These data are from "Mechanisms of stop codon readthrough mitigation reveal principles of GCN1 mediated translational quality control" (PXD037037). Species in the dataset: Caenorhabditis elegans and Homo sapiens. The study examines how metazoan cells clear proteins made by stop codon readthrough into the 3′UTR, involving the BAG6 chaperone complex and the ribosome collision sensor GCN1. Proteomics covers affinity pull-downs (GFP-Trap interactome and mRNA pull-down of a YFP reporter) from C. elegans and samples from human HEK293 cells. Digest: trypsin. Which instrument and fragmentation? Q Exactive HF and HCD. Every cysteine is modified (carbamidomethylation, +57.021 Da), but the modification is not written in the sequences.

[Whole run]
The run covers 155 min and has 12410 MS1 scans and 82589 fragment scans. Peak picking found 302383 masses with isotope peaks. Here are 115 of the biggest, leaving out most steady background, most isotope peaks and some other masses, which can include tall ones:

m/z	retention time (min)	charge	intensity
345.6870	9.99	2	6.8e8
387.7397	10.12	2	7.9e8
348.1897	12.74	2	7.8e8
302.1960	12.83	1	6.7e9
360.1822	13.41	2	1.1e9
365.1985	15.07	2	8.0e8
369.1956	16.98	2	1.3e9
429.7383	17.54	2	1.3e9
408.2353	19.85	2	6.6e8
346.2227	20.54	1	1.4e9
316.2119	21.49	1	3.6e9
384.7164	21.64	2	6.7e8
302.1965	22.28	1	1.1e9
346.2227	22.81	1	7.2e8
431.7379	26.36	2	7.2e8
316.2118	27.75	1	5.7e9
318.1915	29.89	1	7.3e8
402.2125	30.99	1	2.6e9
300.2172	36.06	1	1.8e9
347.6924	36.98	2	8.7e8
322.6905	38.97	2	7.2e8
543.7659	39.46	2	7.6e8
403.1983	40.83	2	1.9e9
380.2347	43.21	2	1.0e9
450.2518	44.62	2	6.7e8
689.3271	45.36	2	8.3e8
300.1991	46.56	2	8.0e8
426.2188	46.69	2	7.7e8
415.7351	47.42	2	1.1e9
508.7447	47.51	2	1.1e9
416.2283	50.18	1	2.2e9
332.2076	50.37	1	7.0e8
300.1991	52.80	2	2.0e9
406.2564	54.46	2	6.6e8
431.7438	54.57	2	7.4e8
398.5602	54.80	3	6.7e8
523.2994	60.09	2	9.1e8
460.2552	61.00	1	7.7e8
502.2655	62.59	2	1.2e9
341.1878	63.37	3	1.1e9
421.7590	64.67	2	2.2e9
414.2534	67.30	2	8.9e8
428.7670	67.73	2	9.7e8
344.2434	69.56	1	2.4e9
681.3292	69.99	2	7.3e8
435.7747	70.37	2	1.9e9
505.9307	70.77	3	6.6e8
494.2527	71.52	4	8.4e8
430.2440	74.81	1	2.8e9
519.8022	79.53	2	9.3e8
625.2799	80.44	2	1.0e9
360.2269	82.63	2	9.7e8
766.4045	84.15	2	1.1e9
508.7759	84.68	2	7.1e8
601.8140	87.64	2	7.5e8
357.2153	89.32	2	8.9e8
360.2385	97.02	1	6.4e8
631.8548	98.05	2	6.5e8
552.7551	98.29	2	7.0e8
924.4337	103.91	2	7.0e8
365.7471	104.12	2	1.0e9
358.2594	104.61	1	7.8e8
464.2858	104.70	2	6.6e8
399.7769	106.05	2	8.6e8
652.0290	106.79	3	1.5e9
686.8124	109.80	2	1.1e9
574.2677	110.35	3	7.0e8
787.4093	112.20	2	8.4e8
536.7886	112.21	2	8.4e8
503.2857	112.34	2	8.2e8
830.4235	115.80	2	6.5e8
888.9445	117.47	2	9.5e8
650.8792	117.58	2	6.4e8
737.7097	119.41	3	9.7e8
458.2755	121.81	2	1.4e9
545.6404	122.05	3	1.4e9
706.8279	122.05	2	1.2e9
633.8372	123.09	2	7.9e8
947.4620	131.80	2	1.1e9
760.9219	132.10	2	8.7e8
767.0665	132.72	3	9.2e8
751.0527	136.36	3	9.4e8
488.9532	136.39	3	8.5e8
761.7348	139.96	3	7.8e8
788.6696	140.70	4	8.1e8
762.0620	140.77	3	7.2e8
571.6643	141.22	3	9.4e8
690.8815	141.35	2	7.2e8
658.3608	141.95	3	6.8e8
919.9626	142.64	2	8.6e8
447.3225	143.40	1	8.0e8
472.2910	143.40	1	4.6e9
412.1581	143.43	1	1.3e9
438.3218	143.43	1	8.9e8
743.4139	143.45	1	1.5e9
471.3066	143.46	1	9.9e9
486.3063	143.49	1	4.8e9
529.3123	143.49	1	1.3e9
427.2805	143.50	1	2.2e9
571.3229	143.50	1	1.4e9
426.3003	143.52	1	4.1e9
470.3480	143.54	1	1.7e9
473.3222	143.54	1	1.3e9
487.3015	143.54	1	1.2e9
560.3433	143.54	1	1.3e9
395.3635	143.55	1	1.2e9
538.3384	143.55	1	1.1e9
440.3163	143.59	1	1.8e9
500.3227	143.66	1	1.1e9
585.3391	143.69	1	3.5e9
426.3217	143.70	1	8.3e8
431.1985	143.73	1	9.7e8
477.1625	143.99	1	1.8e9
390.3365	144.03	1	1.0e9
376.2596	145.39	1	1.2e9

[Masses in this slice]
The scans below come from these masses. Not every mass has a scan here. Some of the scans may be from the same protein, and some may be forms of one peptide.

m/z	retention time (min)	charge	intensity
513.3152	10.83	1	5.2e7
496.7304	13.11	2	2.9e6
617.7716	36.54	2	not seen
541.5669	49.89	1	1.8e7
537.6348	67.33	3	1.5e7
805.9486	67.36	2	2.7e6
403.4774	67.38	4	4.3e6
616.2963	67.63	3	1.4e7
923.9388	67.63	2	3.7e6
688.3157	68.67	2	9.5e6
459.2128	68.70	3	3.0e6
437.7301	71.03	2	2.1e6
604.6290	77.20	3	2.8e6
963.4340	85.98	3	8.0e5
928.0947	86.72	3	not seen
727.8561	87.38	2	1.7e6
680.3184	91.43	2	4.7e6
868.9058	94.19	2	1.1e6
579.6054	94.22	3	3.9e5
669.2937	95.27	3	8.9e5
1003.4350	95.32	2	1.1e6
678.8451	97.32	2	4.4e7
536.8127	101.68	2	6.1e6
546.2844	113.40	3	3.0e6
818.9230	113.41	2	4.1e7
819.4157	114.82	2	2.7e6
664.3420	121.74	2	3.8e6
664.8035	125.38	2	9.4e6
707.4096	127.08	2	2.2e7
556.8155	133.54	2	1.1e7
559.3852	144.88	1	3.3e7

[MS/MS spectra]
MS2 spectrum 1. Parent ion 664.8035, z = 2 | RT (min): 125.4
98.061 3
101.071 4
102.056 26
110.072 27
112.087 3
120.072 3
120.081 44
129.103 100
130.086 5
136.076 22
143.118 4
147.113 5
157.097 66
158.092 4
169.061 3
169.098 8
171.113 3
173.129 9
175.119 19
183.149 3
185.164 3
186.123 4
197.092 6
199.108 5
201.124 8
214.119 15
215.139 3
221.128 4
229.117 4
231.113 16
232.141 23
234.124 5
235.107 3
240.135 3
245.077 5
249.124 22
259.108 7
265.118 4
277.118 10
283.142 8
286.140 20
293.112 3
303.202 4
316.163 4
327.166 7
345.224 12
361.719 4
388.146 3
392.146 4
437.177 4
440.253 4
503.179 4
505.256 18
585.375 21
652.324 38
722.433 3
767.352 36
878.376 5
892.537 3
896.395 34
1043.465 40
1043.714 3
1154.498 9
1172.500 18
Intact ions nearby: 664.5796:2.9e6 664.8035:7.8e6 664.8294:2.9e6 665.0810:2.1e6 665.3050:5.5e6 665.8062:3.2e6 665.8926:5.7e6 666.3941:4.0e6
First choice: GVEFEDFCLGR
Match confidence: 99%
Protein: ATP-dependent RNA helicase cgh-1 (cgh-1, Q95YF3)
Peak annotations: 102.06 Imm-E; 112.09 Imm-R-NH3; 120.08 Imm-F; 129.10 a2; 143.12 LG-CO internal; 157.10 b2; 158.09 y1-NH3; 171.11 LG internal; 175.12 y1; 201.12 VE-CO internal; 229.12 VE internal; 232.14 y2; 245.08 ED internal; 249.12 EF-CO internal; 259.11 EF-H2O internal; 277.12 EF internal; 286.14 b3; 345.22 y3; 392.15 FED internal; 505.26 y4; 652.32 y5; 767.35 y6; 878.38 y7-H2O; 896.40 y7; 1043.47 y8; 1172.50 y9

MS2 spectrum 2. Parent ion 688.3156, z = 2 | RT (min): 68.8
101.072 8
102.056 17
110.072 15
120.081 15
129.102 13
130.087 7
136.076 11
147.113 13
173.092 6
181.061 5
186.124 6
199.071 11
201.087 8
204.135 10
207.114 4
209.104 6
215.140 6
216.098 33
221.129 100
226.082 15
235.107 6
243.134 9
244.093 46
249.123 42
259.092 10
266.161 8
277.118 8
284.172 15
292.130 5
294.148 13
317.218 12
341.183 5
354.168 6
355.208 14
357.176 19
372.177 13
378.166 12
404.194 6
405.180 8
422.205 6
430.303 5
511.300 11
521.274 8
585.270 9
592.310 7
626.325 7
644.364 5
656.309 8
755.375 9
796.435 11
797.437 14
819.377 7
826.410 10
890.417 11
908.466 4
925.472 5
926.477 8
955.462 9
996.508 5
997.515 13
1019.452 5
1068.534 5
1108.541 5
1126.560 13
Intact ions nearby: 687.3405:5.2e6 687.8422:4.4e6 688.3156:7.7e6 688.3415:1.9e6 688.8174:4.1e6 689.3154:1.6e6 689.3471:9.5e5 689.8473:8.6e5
First choice: NELEAYAYQM[Oxidation]K
Match confidence: 99%
Protein: Endoplasmic reticulum chaperone BiP homolog (hsp-4, P20163)
Peak annotations: 101.07 Imm-Q; 102.06 Imm-E; 129.10 y1-H2O; 130.09 y1-NH3; 136.08 Imm-Y; 147.11 y1; 216.10 a2; 226.08 b2-H2O; 244.09 b2; 277.12 y2-NH3; 294.15 y2; 354.17 ELE-H2O internal; 357.18 b3; 372.18 ELE internal; 404.19 y3-H2O; 405.18 y3-NH3; 422.21 y3; 521.27 y4-CH4SO; 585.27 y4; 592.31 y5-CH4SO; 656.31 y5; 755.38 y6-CH4SO; 819.38 y6; 826.41 y7-CH4SO; 890.42 y7; 1019.45 y8; 1068.53 y9-CH4SO
Further peaks fit a co-eluting peptide: TFEAEGLDGVAHK, 2+, precursor 687.34. Ions: 249.12 b2; 284.17 y2; 355.21 y3; 378.17 b3; 511.30 y5; 626.33 y6; 796.44 y8; 925.47 y9; 996.51 y10

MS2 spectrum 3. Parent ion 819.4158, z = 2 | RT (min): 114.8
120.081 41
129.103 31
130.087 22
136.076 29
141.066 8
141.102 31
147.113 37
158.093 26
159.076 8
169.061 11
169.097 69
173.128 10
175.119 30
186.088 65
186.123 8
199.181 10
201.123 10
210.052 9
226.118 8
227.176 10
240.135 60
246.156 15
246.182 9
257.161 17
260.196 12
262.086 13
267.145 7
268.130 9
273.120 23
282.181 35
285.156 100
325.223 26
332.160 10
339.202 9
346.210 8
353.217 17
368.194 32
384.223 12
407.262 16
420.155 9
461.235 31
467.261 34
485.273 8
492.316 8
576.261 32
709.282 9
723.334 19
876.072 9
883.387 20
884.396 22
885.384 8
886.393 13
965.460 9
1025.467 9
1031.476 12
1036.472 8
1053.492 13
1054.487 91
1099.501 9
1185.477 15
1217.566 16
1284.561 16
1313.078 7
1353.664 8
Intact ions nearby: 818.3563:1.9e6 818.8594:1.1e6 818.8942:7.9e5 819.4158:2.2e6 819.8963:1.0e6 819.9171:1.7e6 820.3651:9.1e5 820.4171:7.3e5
First choice: NAVVTVPAYFN[Deamidated]DAQK
Match confidence: 99%
Protein: Endoplasmic reticulum chaperone BiP homolog (hsp-4, P20163)
Peak annotations: 120.08 Imm-F; 129.10 y1-H2O; 130.09 y1-NH3; 136.08 Imm-Y; 141.10 PA-CO internal; 147.11 y1; 158.09 a2; 169.06 b2-NH3; 169.10 PA internal; 173.13 VT-CO internal; 186.09 b2; 201.12 VT internal; 257.16 a3; 267.15 b3-H2O; 268.13 b3-NH3; 285.16 b3; 332.16 PAY internal; 346.21 y3; 384.22 b4; 461.24 y4; 467.26 b5-H2O; 485.27 b5; 576.26 y5; 709.28 PAYFN[Deamidated]D internal; 723.33 y6; 886.39 y7; 1036.47 y9-H2O; 1054.49 y9; 1353.66 y12

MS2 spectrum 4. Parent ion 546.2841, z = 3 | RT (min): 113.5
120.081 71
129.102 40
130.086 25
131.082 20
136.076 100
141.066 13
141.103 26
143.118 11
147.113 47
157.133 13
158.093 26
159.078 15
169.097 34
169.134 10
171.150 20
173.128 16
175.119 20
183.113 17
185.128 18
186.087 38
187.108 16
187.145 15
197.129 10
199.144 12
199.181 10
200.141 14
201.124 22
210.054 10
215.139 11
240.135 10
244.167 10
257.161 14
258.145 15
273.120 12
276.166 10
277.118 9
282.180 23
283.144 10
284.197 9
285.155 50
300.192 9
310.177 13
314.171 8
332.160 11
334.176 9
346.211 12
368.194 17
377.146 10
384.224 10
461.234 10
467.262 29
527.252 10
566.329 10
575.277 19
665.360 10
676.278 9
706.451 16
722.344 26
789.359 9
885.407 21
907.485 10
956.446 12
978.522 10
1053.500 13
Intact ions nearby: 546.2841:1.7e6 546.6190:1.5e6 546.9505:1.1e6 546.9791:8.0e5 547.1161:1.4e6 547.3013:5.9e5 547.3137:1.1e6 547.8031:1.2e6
Relative to scan 3, the neutral mass is about 0.99 Da lighter. The peaks in common include scan 3's b2, b3, b4, y1, y3 and y4. Moved by the same mass: scan 3's y5 to 575.28, y6 to 722.34, y7 to 885.41, y9 to 1053.50.
First choice: NAVVTVPAYFNDAQK
Match confidence: 99%
Protein: Endoplasmic reticulum chaperone BiP homolog (hsp-4, P20163)
Peak annotations: 120.08 Imm-F; 129.10 y1-H2O; 130.09 y1-NH3; 136.08 Imm-Y; 141.10 PA-CO internal; 147.11 y1; 158.09 a2; 169.10 PA internal; 169.13 VP-CO internal; 171.15 VV-CO internal; 173.13 VT-CO internal; 183.11 VT-H2O internal; 186.09 b2; 197.13 VP internal; 199.14 VV internal; 201.12 VT internal; 257.16 a3; 258.15 y2-NH3; 282.18 VVT-H2O internal; 285.16 b3; 300.19 VVT internal; 332.16 PAY internal; 346.21 y3; 377.15 FND internal; 384.22 b4; 461.23 y4; 467.26 b5-H2O; 527.25 y9 2+; 566.33 b6-H2O; 575.28 y5; 722.34 y6; 885.41 y7; 956.45 y8; 1053.50 y9

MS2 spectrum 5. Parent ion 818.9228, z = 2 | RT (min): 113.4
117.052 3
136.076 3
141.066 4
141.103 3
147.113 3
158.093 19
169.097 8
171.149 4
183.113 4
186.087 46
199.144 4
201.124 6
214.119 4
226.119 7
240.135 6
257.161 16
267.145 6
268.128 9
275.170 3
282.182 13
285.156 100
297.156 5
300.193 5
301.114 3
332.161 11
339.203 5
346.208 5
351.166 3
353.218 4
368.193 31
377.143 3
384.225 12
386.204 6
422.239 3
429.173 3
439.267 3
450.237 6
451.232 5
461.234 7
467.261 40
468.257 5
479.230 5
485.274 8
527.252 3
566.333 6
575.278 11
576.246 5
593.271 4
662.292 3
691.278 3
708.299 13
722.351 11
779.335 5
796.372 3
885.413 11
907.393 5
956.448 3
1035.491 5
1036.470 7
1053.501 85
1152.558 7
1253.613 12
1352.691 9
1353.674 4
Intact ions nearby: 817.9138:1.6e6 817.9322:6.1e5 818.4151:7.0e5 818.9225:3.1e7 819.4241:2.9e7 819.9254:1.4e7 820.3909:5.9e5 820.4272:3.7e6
The same neutral mass as scan 4, at another charge and at about the same time. Recurring here: that scan's y3, y4, y5, y6, y7, y8, y9 and y9 2+.
First choice: NAVVTVPAYFNDAQK
Match confidence: 99%
Protein: Endoplasmic reticulum chaperone BiP homolog (hsp-4, P20163)
Peak annotations: 136.08 Imm-Y; 141.10 PA-CO internal; 147.11 y1; 158.09 a2; 169.10 PA internal; 171.15 VV-CO internal; 183.11 VT-H2O internal; 186.09 b2; 199.14 VV internal; 201.12 VT internal; 257.16 a3; 267.15 b3-H2O; 268.13 b3-NH3; 275.17 y2; 282.18 VVT-H2O internal; 285.16 b3; 300.19 VVT internal; 301.11 NDA internal; 332.16 PAY internal; 346.21 y3; 377.14 FND internal; 384.23 b4; 429.17 NDAQ internal; 461.23 y4; 467.26 b5-H2O; 479.23 PAYF internal; 485.27 b5; 527.25 y9 2+; 566.33 b6-H2O; 575.28 y5; 593.27 PAYFN internal; 708.30 PAYFND internal; 722.35 y6; 885.41 y7; 956.45 y8; 1035.49 y9-H2O; 1036.47 y9-NH3; 1053.50 y9; 1152.56 y10; 1253.61 y11; 1352.69 y12

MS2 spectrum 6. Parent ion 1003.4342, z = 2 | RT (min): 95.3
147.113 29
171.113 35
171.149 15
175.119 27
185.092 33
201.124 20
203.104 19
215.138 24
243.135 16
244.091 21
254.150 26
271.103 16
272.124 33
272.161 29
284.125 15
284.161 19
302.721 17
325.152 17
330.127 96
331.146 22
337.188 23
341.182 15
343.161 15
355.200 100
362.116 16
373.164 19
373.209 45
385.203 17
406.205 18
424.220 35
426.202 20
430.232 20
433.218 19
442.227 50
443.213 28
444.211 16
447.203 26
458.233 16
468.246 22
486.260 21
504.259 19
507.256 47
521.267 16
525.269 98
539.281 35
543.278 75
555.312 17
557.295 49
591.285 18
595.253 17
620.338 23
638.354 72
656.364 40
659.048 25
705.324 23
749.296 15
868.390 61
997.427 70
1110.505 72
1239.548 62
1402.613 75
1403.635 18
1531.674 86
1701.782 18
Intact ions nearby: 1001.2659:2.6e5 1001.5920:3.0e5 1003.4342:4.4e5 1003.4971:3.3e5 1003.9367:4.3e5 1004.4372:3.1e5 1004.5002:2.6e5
First choice: GSCGLEYELEYNSASGNR
Match confidence: 99%
Protein: Store-operated calcium entry-associated regulatory factor (CELE_T06D8.9, Q22254)
Peak annotations: 175.12 y1; 331.15 CGL internal; 362.12 b4; 433.22 y4; 504.26 y5; 591.29 y6; 705.32 y7; 749.30 b7-H2O; 868.39 y8; 997.43 y9; 1110.51 y10; 1239.55 y11; 1402.61 y12; 1531.67 y13; 1701.78 y15

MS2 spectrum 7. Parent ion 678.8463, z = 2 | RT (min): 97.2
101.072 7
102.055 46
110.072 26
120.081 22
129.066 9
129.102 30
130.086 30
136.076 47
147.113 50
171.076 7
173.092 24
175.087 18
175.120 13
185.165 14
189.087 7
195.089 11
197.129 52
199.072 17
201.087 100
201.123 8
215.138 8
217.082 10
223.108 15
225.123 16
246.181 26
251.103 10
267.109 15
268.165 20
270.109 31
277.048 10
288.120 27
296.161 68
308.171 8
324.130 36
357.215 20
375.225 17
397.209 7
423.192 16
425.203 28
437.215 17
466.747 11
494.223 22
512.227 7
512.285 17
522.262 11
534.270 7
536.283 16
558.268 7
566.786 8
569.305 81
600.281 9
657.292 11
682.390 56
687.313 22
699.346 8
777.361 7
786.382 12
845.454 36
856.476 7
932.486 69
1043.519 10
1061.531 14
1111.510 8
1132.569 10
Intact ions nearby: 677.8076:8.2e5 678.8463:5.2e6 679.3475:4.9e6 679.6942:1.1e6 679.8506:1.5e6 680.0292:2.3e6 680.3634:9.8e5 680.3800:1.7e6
First choice: [Gln->pyro-Glu]-QIAESYLGHEVK
Match confidence: 99%
Protein: Endoplasmic reticulum chaperone BiP homolog (hsp-4, P20163)
Peak annotations: 101.07 Imm-Q; 102.06 Imm-E; 110.07 Imm-H; 129.10 y1-H2O; 130.09 y1-NH3; 136.08 Imm-Y; 147.11 y1; 173.09 AE-CO internal; 189.09 ES-CO internal; 195.09 GH internal; 197.13 a2; 199.07 ES-H2O internal; 201.09 AE internal; 217.08 ES internal; 223.11 SY-CO internal; 225.12 b2; 246.18 y2; 251.10 SY internal; 267.11 HE internal; 268.17 a3; 270.11 AES-H2O internal; 288.12 AES internal; 296.16 b3; 308.17 LGH internal; 324.13 GHE internal; 357.22 y3-H2O; 375.23 y3; 397.21 a4; 425.20 b4; 437.22 LGHE internal; 466.75 y8 2+; 494.22 b5-H2O; 512.29 y4; 522.26 y9-H2O 2+; 558.27 y10-NH3 2+; 566.79 y10 2+; 569.31 y5; 657.29 b6-H2O; 682.39 y6; 845.45 y7; 932.49 y8; 1043.52 y9-H2O; 1061.53 y9; 1111.51 b10; 1132.57 y10

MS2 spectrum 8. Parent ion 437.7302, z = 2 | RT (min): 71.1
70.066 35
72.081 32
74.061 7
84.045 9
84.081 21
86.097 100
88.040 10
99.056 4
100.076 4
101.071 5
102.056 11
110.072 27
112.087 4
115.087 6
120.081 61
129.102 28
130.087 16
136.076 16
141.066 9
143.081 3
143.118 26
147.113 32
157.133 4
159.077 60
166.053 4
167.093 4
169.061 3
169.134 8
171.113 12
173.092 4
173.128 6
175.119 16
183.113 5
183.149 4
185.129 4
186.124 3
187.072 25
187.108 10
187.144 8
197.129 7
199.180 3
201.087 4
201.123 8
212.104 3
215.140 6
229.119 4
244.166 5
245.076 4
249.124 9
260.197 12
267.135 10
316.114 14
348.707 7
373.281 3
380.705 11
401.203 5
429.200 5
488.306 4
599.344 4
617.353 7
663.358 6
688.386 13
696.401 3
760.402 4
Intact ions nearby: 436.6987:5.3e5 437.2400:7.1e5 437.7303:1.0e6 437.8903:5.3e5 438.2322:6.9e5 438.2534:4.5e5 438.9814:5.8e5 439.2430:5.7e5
First choice: DAAEDLLK
Match confidence: 99%
Protein: Structural maintenance of chromosomes protein 5 (smc-5, Q18237)
Peak annotations: 84.05 Imm-E-H2O; 84.08 Imm-K-NH3; 86.10 Imm-L/I; 88.04 a1; 102.06 Imm-E; 129.10 y1-H2O; 130.09 y1-NH3; 147.11 y1; 159.08 a2; 169.06 b2-H2O; 187.07 b2; 260.20 y2; 316.11 AED internal; 373.28 y3; 429.20 AEDL internal; 488.31 y4; 599.34 y5-H2O; 617.35 y5; 688.39 y6

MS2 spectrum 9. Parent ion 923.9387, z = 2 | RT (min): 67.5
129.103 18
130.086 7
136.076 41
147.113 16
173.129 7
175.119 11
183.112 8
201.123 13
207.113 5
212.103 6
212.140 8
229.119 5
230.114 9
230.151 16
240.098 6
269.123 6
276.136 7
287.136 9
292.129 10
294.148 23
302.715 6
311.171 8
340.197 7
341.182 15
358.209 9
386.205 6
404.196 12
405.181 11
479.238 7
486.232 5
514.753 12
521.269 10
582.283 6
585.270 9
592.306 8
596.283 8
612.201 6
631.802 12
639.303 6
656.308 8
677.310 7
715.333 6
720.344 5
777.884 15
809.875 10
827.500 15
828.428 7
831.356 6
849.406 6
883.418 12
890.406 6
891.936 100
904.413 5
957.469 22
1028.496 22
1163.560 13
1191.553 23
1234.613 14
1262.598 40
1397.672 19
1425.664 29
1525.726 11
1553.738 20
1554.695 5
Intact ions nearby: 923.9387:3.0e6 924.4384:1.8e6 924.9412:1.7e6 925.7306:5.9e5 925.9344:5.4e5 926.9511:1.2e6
Compared with scan 2, the neutral mass is about 471.25 Da heavier. Shared peaks include scan 2's y1, y2, y4, y5 and y7. Shifted by that mass: that scan's b2 to 715.33 (b6 here), b3 to 828.43 (b7 here).
First choice: VESRNELEAYAYQM[Oxidation]K
Match confidence: 99%
Protein: Endoplasmic reticulum chaperone BiP homolog (hsp-4, P20163)
Peak annotations: 129.10 y1-H2O; 130.09 y1-NH3; 136.08 Imm-Y; 147.11 y1; 201.12 a2; 229.12 b2; 230.15 y2-CH4SO; 276.14 y2-H2O; 292.13 YQ internal; 294.15 y2; 358.21 y3-CH4SO; 404.20 y3-H2O; 405.18 y3-NH3; 479.24 b8 2+; 514.75 b9 2+; 521.27 y4-CH4SO; 585.27 y4; 592.31 y5-CH4SO; 596.28 b10 2+; 631.80 b11 2+; 656.31 y5; 715.33 b6; 777.88 y13-CH4SO 2+; 809.88 y13 2+; 828.43 b7; 890.41 y7; 891.94 precursor-CH4SO 2+; 957.47 b8; 1028.50 b9; 1163.56 a10; 1191.55 b10; 1234.61 a11; 1262.60 b11; 1397.67 a12; 1425.66 b12; 1525.73 a13; 1553.74 b13

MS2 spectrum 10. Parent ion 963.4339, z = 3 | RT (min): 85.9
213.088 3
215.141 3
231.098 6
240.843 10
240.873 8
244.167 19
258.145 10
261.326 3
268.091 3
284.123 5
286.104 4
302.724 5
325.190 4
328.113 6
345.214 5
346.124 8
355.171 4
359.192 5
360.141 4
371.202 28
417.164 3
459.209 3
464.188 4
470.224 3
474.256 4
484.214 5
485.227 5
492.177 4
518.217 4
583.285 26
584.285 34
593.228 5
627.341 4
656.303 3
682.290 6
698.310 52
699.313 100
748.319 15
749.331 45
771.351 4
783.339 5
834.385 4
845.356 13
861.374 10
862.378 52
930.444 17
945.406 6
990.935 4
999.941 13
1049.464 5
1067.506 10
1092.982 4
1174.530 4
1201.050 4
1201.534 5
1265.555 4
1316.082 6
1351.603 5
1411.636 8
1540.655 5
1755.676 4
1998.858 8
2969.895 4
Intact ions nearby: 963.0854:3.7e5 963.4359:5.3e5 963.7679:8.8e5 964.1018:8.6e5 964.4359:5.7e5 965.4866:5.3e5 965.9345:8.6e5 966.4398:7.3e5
First choice: SVATEDTSVTEEVENTEHPTEEETPK
Match confidence: 99%
Protein: Protein hsr-9 (hsr-9, Q7JKP6)
Peak annotations: 244.17 y2; 258.15 b3; 328.11 TED-H2O internal; 345.21 y3; 346.12 TED internal; 359.19 b4; 360.14 TEE internal; 417.16 ATED internal; 459.21 VTEE internal; 470.22 b5-H2O; 474.26 y4; 930.44 y8; 990.94 y17-H2O 2+; 999.94 y17 2+; 1049.46 y18 2+; 1067.51 y9; 1092.98 y19 2+; 1201.05 y21 2+; 1265.56 y22 2+; 1316.08 y23 2+; 1351.60 y24 2+; 1411.64 y12; 1540.66 y13; 1998.86 y17

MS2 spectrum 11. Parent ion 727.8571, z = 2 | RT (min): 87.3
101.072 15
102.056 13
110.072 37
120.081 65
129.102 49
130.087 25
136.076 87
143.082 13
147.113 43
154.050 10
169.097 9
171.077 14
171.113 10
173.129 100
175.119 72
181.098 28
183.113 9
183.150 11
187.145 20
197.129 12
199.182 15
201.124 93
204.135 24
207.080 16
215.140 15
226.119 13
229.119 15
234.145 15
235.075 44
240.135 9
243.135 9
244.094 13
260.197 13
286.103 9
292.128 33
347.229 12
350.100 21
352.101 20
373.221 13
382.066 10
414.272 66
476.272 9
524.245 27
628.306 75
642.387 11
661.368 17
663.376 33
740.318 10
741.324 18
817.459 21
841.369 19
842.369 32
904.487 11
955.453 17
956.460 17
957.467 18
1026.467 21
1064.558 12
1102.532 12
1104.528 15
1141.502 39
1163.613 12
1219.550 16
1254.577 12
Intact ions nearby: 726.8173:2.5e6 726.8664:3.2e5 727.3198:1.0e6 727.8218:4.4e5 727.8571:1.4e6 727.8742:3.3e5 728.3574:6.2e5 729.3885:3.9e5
First choice: SLIDGSENYEISK
Match confidence: 99%
Protein: PIN domain-containing protein (smg-6, Q9BL68)
Peak annotations: 102.06 Imm-E; 129.10 y1-H2O; 130.09 y1-NH3; 136.08 Imm-Y; 147.11 y1; 173.13 a2; 183.11 b2-H2O; 201.12 b2; 234.15 y2; 347.23 y3; 476.27 y4; 1026.47 y9; 1141.50 y10; 1254.58 y11

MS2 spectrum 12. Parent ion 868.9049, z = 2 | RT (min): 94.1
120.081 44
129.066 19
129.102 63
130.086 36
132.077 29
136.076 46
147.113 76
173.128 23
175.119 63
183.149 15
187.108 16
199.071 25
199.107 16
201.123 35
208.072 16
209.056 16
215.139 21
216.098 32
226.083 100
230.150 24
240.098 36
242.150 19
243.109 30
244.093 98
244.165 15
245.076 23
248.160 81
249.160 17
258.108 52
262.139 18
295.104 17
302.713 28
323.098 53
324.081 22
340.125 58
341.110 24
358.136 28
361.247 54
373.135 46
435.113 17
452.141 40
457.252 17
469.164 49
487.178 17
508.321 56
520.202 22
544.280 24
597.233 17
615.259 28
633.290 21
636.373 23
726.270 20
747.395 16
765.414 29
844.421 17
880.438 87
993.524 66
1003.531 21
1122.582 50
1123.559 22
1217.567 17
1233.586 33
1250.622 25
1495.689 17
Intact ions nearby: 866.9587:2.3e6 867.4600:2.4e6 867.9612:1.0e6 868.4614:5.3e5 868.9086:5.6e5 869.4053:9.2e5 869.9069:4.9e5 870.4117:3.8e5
First choice: ENNEQEIDEQFLTK
Match confidence: 99%
Protein: GOST seven transmembrane domain-containing protein (C15H9.5, Q18024)
Peak annotations: 120.08 Imm-F; 129.10 y1-H2O; 130.09 y1-NH3; 147.11 y1; 215.14 LT internal; 216.10 a2; 226.08 b2-H2O; 230.15 y2-H2O; 240.10 EQ-H2O internal; 244.09 b2; 245.08 DE internal; 248.16 y2; 258.11 EQ internal; 340.13 b3-H2O; 341.11 b3-NH3; 358.14 b3; 361.25 y3; 373.14 DEQ internal; 469.16 b4-H2O; 487.18 b4; 508.32 y4; 520.20 DEQF internal; 597.23 b5-H2O; 636.37 y5; 726.27 b6-H2O; 747.40 y6-H2O; 765.41 y6; 880.44 y7; 993.52 y8; 1122.58 y9; 1233.59 y10-NH3; 1250.62 y10

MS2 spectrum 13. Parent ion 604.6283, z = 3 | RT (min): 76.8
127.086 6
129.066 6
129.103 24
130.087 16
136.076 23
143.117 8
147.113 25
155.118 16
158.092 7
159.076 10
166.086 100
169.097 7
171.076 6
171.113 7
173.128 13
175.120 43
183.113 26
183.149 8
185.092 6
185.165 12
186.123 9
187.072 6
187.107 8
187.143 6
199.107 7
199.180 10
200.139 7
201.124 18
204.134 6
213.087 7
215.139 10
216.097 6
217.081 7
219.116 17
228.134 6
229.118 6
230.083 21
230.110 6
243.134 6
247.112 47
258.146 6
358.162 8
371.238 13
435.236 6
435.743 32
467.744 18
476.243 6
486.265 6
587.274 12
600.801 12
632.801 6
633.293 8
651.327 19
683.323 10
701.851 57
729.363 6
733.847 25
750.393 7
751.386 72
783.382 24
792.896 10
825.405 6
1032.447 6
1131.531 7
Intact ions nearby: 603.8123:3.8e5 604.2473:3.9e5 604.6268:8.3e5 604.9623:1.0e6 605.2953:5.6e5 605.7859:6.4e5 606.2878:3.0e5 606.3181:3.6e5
First choice: VM[Oxidation]VTTGGTDLRDDIM[Oxidation]R
Match confidence: 90%
Protein: ATP-dependent RNA helicase cgh-1 (cgh-1, Q95YF3)
Peak annotations: 158.09 y1-NH3; 175.12 y1; 183.11 b2-CH4SO; 216.10 TGG internal; 219.12 a2; 247.11 b2; 371.24 y3-CH4SO; 435.24 y3; 435.74 y7-CH4SO 2+; 467.74 y7 2+; 486.27 y4-CH4SO; 600.80 y11-CH4SO 2+; 632.80 y11 2+; 651.33 y12-CH4SO 2+; 683.32 y12 2+; 701.85 y13-CH4SO 2+; 733.85 y13 2+; 751.39 y14-CH4SO 2+; 783.38 y14 2+

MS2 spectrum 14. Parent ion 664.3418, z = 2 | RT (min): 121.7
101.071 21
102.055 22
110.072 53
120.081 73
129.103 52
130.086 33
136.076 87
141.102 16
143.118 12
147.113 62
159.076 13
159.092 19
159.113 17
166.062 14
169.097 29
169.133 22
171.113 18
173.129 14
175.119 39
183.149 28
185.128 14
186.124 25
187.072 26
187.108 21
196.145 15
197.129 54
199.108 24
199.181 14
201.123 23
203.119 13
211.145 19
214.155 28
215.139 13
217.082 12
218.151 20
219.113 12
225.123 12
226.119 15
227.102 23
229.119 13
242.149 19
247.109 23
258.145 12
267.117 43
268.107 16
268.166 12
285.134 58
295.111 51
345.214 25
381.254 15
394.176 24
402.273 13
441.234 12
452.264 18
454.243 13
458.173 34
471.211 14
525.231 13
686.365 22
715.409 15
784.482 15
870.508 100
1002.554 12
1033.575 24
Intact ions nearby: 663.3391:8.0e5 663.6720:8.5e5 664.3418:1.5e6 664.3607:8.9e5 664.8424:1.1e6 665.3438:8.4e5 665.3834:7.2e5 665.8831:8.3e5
First choice: M[Oxidation]FYPAVVLSER
Match confidence: 90%
Protein: Protein hsr-9 (hsr-9, Q7JKP6)
Peak annotations: 102.06 Imm-E; 120.08 Imm-F; 136.08 Imm-Y; 175.12 y1; 267.12 a2; 268.17 PAV internal; 295.11 b2; 394.18 b3-CH4SO; 458.17 b3; 870.51 y8; 1033.58 y9

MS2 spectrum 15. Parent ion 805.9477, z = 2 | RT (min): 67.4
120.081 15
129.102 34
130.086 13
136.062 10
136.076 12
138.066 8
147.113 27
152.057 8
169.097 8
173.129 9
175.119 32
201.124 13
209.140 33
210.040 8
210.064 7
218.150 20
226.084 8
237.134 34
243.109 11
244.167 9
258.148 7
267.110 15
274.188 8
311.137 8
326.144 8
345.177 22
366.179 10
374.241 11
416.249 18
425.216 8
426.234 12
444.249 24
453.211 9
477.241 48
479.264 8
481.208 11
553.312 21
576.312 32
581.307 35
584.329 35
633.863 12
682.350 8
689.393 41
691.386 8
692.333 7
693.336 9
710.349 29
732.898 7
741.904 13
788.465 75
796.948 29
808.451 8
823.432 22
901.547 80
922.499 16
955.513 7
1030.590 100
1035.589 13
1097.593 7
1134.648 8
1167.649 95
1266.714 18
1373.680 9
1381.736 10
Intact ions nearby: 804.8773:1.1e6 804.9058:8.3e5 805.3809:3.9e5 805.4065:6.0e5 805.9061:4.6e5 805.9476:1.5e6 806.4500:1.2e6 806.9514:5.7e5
First choice: KTDVHEIVLVGGSTR
Match confidence: 99%
Protein: Endoplasmic reticulum chaperone BiP homolog (hsp-4, P20163)
Peak annotations: 175.12 y1; 209.14 VH-CO internal; 237.13 VH internal; 267.11 HE internal; 345.18 b3; 366.18 VHE internal; 416.25 a4; 426.23 b4-H2O; 444.25 b4; 453.21 TDVH internal; 477.24 y5; 479.26 VHEI internal; 481.21 DVHE internal; 553.31 a5; 576.31 y6; 581.31 b5; 584.33 y11 2+; 633.86 y12 2+; 682.35 a6; 689.39 y7; 691.39 y13 2+; 692.33 b6-H2O; 710.35 b6; 732.90 y14-H2O 2+; 741.90 y14 2+; 788.47 y8; 796.95 precursor-H2O 2+; 823.43 b7; 901.55 y9; 922.50 b8; 1030.59 y10; 1035.59 b9; 1134.65 b10; 1167.65 y11; 1266.71 y12; 1381.74 y13

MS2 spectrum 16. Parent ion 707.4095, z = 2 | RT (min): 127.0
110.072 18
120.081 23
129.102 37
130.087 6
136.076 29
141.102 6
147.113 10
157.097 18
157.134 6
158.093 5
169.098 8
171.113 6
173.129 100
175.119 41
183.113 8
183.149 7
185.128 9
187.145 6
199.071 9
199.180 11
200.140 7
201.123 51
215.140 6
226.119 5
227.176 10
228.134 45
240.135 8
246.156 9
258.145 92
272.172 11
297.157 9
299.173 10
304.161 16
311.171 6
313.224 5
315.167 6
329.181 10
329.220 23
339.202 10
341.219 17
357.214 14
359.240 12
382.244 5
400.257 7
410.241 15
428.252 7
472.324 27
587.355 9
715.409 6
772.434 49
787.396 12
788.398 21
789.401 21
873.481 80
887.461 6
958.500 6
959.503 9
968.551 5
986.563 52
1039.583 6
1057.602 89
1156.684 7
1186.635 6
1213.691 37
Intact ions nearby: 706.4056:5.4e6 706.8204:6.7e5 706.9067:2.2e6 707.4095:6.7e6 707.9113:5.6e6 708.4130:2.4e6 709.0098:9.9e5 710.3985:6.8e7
First choice: SIGVALTGQDILAR
Match confidence: 99%
Protein: ATP-dependent RNA helicase cgh-1 (cgh-1, Q95YF3)
Peak annotations: 129.10 GV-CO internal; 157.10 GV internal; 157.13 AL-CO internal; 158.09 y1-NH3; 171.11 IG internal; 173.13 a2; 175.12 y1; 183.11 b2-H2O; 185.13 AL internal; 187.15 LT-CO internal; 199.18 IL-CO internal; 201.12 b2; 215.14 LT internal; 227.18 IL internal; 228.13 GVA internal; 240.14 b3-H2O; 246.16 y2; 258.15 b3; 329.22 a4; 339.20 b4-H2O; 341.22 IGVA internal; 357.21 b4; 359.24 y3; 400.26 a5; 410.24 b5-H2O; 428.25 b5; 472.32 y4; 587.36 y5; 715.41 y6; 772.43 y7; 873.48 y8; 968.55 y9-H2O; 986.56 y9; 1039.58 y10-H2O; 1057.60 y10; 1213.69 y12

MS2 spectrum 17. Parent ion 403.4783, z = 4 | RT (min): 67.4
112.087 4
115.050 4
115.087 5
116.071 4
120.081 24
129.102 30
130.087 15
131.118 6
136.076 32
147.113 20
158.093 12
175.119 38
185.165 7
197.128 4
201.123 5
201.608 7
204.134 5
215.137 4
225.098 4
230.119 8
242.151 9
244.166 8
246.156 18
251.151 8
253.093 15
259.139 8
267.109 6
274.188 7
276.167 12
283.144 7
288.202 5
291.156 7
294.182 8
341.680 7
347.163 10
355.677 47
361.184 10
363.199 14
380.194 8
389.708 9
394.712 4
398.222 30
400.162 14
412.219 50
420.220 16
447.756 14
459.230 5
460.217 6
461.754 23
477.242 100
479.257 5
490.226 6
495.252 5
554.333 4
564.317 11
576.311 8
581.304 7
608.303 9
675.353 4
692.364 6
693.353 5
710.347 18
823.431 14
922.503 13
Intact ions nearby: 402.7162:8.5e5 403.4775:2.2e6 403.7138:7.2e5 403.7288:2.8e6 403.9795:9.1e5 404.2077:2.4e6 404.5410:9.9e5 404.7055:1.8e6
Same neutral mass as scan 15, at another charge and at about the same time. Shared peaks include scan 15's b5, b6, b7, b8, y1, y5 and y6.
First choice: KTDVHEIVLVGGSTR
Match confidence: 99%
Protein: Endoplasmic reticulum chaperone BiP homolog (hsp-4, P20163)
Peak annotations: 112.09 Imm-R-NH3; 115.05 GG internal; 158.09 y1-NH3; 175.12 y1; 201.61 y4-H2O 2+; 230.12 y5-H2O 2+; 259.14 y2-NH3; 267.11 HE internal; 276.17 y2; 291.16 b5 2+; 347.16 b6-NH3 2+; 355.68 b6 2+; 363.20 y3; 380.19 HEI internal; 412.22 b7 2+; 420.22 y4; 459.23 y5-H2O; 460.22 y5-NH3; 461.75 b8 2+; 477.24 y5; 576.31 y6; 581.30 b5; 710.35 b6; 823.43 b7; 922.50 b8

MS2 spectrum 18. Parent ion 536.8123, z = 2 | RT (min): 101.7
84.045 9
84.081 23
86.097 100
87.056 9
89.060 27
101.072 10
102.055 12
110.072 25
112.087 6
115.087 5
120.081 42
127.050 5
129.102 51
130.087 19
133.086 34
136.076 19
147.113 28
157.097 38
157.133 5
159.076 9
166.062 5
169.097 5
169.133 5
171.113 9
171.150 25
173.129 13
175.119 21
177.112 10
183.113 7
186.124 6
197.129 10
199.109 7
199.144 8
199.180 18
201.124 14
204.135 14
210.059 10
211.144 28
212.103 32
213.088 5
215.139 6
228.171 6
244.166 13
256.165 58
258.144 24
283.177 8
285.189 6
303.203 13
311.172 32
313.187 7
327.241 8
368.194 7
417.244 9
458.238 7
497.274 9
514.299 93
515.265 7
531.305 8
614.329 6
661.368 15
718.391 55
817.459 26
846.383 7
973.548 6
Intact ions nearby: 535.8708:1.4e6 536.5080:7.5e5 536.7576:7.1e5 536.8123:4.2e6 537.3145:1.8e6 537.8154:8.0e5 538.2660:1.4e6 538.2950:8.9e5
First choice: VGVVGFPNVGK
Match confidence: 99%
Protein: Guanine nucleotide-binding protein-like 3 homolog (nst-1, Q21086)
Peak annotations: 84.08 Imm-K-NH3; 87.06 Imm-N; 120.08 Imm-F; 129.10 a2; 130.09 y1-NH3; 147.11 y1; 157.10 b2; 171.15 VV-CO internal; 186.12 y2-H2O; 199.14 VV internal; 204.14 y2; 212.10 PN internal; 228.17 a3; 256.17 b3; 303.20 y3; 311.17 PNV internal; 313.19 GVVG internal; 368.19 PNVG internal; 417.24 y4; 458.24 FPNV internal; 497.27 y5-NH3; 514.30 y5; 661.37 y6; 718.39 y7; 817.46 y8; 973.55 y10

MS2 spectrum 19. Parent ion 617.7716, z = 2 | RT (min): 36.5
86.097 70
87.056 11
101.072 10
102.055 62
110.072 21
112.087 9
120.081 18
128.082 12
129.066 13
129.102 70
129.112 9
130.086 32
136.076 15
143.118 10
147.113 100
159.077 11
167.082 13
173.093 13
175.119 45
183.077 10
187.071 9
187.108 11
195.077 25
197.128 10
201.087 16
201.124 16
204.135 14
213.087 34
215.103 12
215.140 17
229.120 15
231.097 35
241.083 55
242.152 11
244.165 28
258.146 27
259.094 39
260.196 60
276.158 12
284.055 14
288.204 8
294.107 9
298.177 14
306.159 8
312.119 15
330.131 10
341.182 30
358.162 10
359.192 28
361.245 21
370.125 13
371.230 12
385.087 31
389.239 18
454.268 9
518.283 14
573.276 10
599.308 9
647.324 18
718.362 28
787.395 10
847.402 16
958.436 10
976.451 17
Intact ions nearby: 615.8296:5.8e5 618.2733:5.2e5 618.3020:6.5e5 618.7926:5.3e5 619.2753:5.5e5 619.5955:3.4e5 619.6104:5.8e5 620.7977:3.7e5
First choice: EEEEAEEELK
Match confidence: 99%
Protein: PIN domain-containing protein (smg-6, Q9BL68)
Peak annotations: 86.10 Imm-L/I; 102.06 a1; 129.10 y1-H2O; 130.09 y1-NH3; 147.11 y1; 173.09 EA-CO internal; 183.08 EA-H2O internal; 201.09 EA internal; 231.10 a2; 241.08 b2-H2O; 259.09 b2; 260.20 y2; 312.12 EEA-H2O internal; 330.13 EEA internal; 370.13 b3-H2O; 371.23 y3-H2O; 389.24 y3; 518.28 y4; 647.32 y5; 718.36 y6; 847.40 y7; 958.44 y8-H2O; 976.45 y8

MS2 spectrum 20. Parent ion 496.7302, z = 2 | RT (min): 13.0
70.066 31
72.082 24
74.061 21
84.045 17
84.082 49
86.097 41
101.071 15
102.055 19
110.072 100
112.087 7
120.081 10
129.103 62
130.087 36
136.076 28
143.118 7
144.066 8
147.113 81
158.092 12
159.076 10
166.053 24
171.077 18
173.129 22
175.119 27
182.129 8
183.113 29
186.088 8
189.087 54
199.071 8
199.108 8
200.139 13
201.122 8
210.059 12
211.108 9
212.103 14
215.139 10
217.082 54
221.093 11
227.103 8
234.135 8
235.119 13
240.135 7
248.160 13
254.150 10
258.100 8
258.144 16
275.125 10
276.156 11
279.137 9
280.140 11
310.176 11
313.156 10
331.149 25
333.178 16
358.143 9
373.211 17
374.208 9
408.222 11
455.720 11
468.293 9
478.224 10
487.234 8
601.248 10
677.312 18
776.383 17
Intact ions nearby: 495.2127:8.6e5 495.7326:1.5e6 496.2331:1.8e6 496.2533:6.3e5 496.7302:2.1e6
First choice: SEVNADETK
Match confidence: 70%
Protein: Protein hsr-9 (hsr-9, Q7JKP6), if the peptide is right
Peak annotations: 72.08 Imm-V; 74.06 Imm-T; 84.05 Imm-E-H2O; 84.08 Imm-K-NH3; 102.06 Imm-E; 129.10 y1-H2O; 130.09 y1-NH3; 147.11 y1; 189.09 a2; 199.07 b2-H2O; 217.08 b2; 248.16 y2; 677.31 y6; 776.38 y7

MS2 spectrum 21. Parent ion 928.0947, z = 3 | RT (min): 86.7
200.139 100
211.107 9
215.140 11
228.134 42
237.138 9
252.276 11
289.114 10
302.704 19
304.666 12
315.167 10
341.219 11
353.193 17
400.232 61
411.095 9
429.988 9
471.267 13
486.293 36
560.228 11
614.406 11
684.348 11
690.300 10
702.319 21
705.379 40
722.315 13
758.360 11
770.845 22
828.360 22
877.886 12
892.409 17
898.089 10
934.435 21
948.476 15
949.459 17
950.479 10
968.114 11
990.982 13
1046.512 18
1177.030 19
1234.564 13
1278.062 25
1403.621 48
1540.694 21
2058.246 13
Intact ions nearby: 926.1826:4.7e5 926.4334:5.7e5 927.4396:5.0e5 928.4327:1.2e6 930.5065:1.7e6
First choice: NLSDEDQLLVDHPQDDNEPHAPGAR
Match confidence: 99%
Protein: Protein hsr-9 (hsr-9, Q7JKP6)
Peak annotations: 200.14 a2; 211.11 b2-NH3; 228.13 b2; 304.67 y6 2+; 315.17 b3; 353.19 y7 2+; 400.23 y4; 471.27 y5; 702.32 y13 2+; 705.38 y7; 770.85 y14 2+; 828.36 y15 2+; 877.89 y16 2+; 934.44 y17 2+; 948.48 y9; 990.98 y18 2+; 1046.51 y19-NH3 2+; 1177.03 y21 2+; 1234.56 y22 2+; 1278.06 y23 2+; 1403.62 y13; 1540.69 y14

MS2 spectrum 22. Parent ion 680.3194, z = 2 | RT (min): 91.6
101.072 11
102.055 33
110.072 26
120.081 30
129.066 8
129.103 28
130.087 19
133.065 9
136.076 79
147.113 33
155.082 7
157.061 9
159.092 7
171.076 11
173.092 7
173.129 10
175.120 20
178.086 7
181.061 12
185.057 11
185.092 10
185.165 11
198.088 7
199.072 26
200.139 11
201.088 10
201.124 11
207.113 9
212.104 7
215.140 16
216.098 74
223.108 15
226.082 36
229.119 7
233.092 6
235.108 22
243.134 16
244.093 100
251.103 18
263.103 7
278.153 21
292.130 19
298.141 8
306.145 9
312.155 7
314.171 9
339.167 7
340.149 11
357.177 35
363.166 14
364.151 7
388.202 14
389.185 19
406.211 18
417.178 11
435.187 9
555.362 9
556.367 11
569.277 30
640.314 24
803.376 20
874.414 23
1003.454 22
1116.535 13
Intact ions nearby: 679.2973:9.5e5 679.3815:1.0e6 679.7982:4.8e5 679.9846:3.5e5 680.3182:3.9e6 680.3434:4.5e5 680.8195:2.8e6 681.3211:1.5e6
Against scan 2, this peptide measures about 15.99 Da lighter. Shared peaks include that scan's b2, b3 and y1. Moved by the same mass: that scan's y2 to 278.15, y3 to 406.21, y4 to 569.28, y5 to 640.31, y6 to 803.38.
First choice: NELEAYAYQMK
Match confidence: 99%
Protein: Endoplasmic reticulum chaperone BiP homolog (hsp-4, P20163)
Peak annotations: 101.07 Imm-Q; 102.06 Imm-E; 129.10 y1-H2O; 130.09 y1-NH3; 136.08 Imm-Y; 147.11 y1; 173.09 EA-CO internal; 201.09 EA internal; 207.11 AY-CO internal; 215.14 EL-CO internal; 216.10 a2; 226.08 b2-H2O; 235.11 AY internal; 243.13 EL internal; 244.09 b2; 278.15 y2; 292.13 YQ internal; 306.15 AYA internal; 314.17 LEA internal; 339.17 b3-H2O; 340.15 b3-NH3; 357.18 b3; 363.17 AYQ internal; 364.15 EAY internal; 388.20 y3-H2O; 389.19 y3-NH3; 406.21 y3; 435.19 EAYA internal; 569.28 y4; 640.31 y5; 803.38 y6; 874.41 y7; 1003.45 y8; 1116.54 y9

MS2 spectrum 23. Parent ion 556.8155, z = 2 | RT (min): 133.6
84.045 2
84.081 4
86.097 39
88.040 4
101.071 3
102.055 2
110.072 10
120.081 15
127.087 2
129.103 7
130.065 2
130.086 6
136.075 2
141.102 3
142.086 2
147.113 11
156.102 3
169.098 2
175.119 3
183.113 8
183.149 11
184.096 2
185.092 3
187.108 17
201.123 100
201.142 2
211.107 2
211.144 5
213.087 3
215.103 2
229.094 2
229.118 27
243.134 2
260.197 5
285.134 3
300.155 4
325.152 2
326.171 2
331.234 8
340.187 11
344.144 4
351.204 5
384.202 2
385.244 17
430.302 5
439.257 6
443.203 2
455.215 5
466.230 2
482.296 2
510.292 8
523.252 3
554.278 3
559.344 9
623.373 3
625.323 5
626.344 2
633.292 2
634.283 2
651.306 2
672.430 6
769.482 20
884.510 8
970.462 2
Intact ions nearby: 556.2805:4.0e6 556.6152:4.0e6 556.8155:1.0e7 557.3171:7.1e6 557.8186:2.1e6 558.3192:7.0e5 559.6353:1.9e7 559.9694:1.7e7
First choice: DLDPIEVALK
Match confidence: 99%
Protein: Guanine nucleotide-binding protein-like 3 homolog (nst-1, Q21086)
Peak annotations: 84.05 Imm-E-H2O; 84.08 Imm-K-NH3; 86.10 Imm-L/I; 88.04 a1; 102.06 Imm-E; 129.10 y1-H2O; 130.09 y1-NH3; 147.11 y1; 183.15 PI-CO internal; 185.09 DP-CO internal; 201.12 a2; 211.11 b2-H2O; 211.14 PI internal; 213.09 DP internal; 229.12 b2; 243.13 IE internal; 260.20 y2; 300.16 EVA internal; 326.17 LDP internal; 331.23 y3; 340.19 PIE internal; 344.14 b3; 385.24 y7 2+; 430.30 y4; 439.26 LDPI internal; 455.22 DPIE internal; 510.29 PIEVA internal; 554.28 b5; 559.34 y5; 623.37 PIEVAL internal; 672.43 y6; 769.48 y7; 884.51 y8

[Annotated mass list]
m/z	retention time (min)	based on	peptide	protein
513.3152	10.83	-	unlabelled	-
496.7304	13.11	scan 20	SEVNADETK (uncertain)	hsr-9, if the peptide is right
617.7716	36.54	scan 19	EEEEAEEELK	smg-6
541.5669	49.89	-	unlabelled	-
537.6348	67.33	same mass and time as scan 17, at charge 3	KTDVHEIVLVGGSTR	hsp-4
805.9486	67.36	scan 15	KTDVHEIVLVGGSTR	hsp-4
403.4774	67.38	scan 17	KTDVHEIVLVGGSTR	hsp-4
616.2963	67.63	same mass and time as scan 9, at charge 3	VESRNELEAYAYQM[Oxidation]K	hsp-4
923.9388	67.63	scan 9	VESRNELEAYAYQM[Oxidation]K	hsp-4
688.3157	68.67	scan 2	NELEAYAYQM[Oxidation]K	hsp-4
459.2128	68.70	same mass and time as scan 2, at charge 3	NELEAYAYQM[Oxidation]K	hsp-4
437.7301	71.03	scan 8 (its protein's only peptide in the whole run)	DAAEDLLK	smc-5 (rests on one peptide)
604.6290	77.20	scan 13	VM[Oxidation]VTTGGTDLRDDIM[Oxidation]R	cgh-1
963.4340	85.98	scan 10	SVATEDTSVTEEVENTEHPTEEETPK	hsr-9
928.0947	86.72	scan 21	NLSDEDQLLVDHPQDDNEPHAPGAR	hsr-9
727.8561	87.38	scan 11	SLIDGSENYEISK	smg-6
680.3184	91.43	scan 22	NELEAYAYQMK	hsp-4
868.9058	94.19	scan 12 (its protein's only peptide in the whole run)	ENNEQEIDEQFLTK	C15H9.5 (rests on one peptide)
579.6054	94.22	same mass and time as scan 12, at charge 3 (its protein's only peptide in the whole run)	ENNEQEIDEQFLTK	C15H9.5 (rests on one peptide)
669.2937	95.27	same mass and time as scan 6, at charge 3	GSCGLEYELEYNSASGNR	Store-operated calcium entry-associated regulatory factor (Q22254)
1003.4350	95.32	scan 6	GSCGLEYELEYNSASGNR	Store-operated calcium entry-associated regulatory factor (Q22254)
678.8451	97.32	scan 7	[Gln->pyro-Glu]-QIAESYLGHEVK	hsp-4
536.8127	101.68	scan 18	VGVVGFPNVGK	nst-1
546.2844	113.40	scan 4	NAVVTVPAYFNDAQK	hsp-4
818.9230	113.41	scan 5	NAVVTVPAYFNDAQK	hsp-4
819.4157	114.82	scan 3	NAVVTVPAYFN[Deamidated]DAQK	hsp-4
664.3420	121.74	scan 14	M[Oxidation]FYPAVVLSER	hsr-9
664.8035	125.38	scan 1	GVEFEDFCLGR	cgh-1
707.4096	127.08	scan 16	SIGVALTGQDILAR	cgh-1
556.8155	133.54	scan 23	DLDPIEVALK	nst-1
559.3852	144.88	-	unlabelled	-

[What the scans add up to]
- Scans 1, 13 and 16: 3 peptides of ATP-dependent RNA helicase cgh-1 (cgh-1, Q95YF3). These scans cover residues 42-52, 73-86 and 142-157 of its 430 residues.
- Scans 2, 3, 4, 5, 7, 9, 15, 17 and 22: 5 peptides of Endoplasmic reticulum chaperone BiP homolog (hsp-4, P20163). These scans cover residues 157-183, 355-369 and 561-575 of its 657 residues.
- Scans 10, 14 and 21: 3 peptides of Protein hsr-9 (hsr-9, Q7JKP6). These scans cover residues 383-408, 714-738 and 746-756 of its 1165 residues. Scan 20 may belong here too.
- Scans 11 and 19: 2 peptides of PIN domain-containing protein (smg-6, Q9BL68). These scans cover residues 339-348 and 658-670 of its 1241 residues.
- Scans 18 and 23: 2 peptides of Guanine nucleotide-binding protein-like 3 homolog (nst-1, Q21086). These scans cover residues 262-272 and 321-330 of its 556 residues.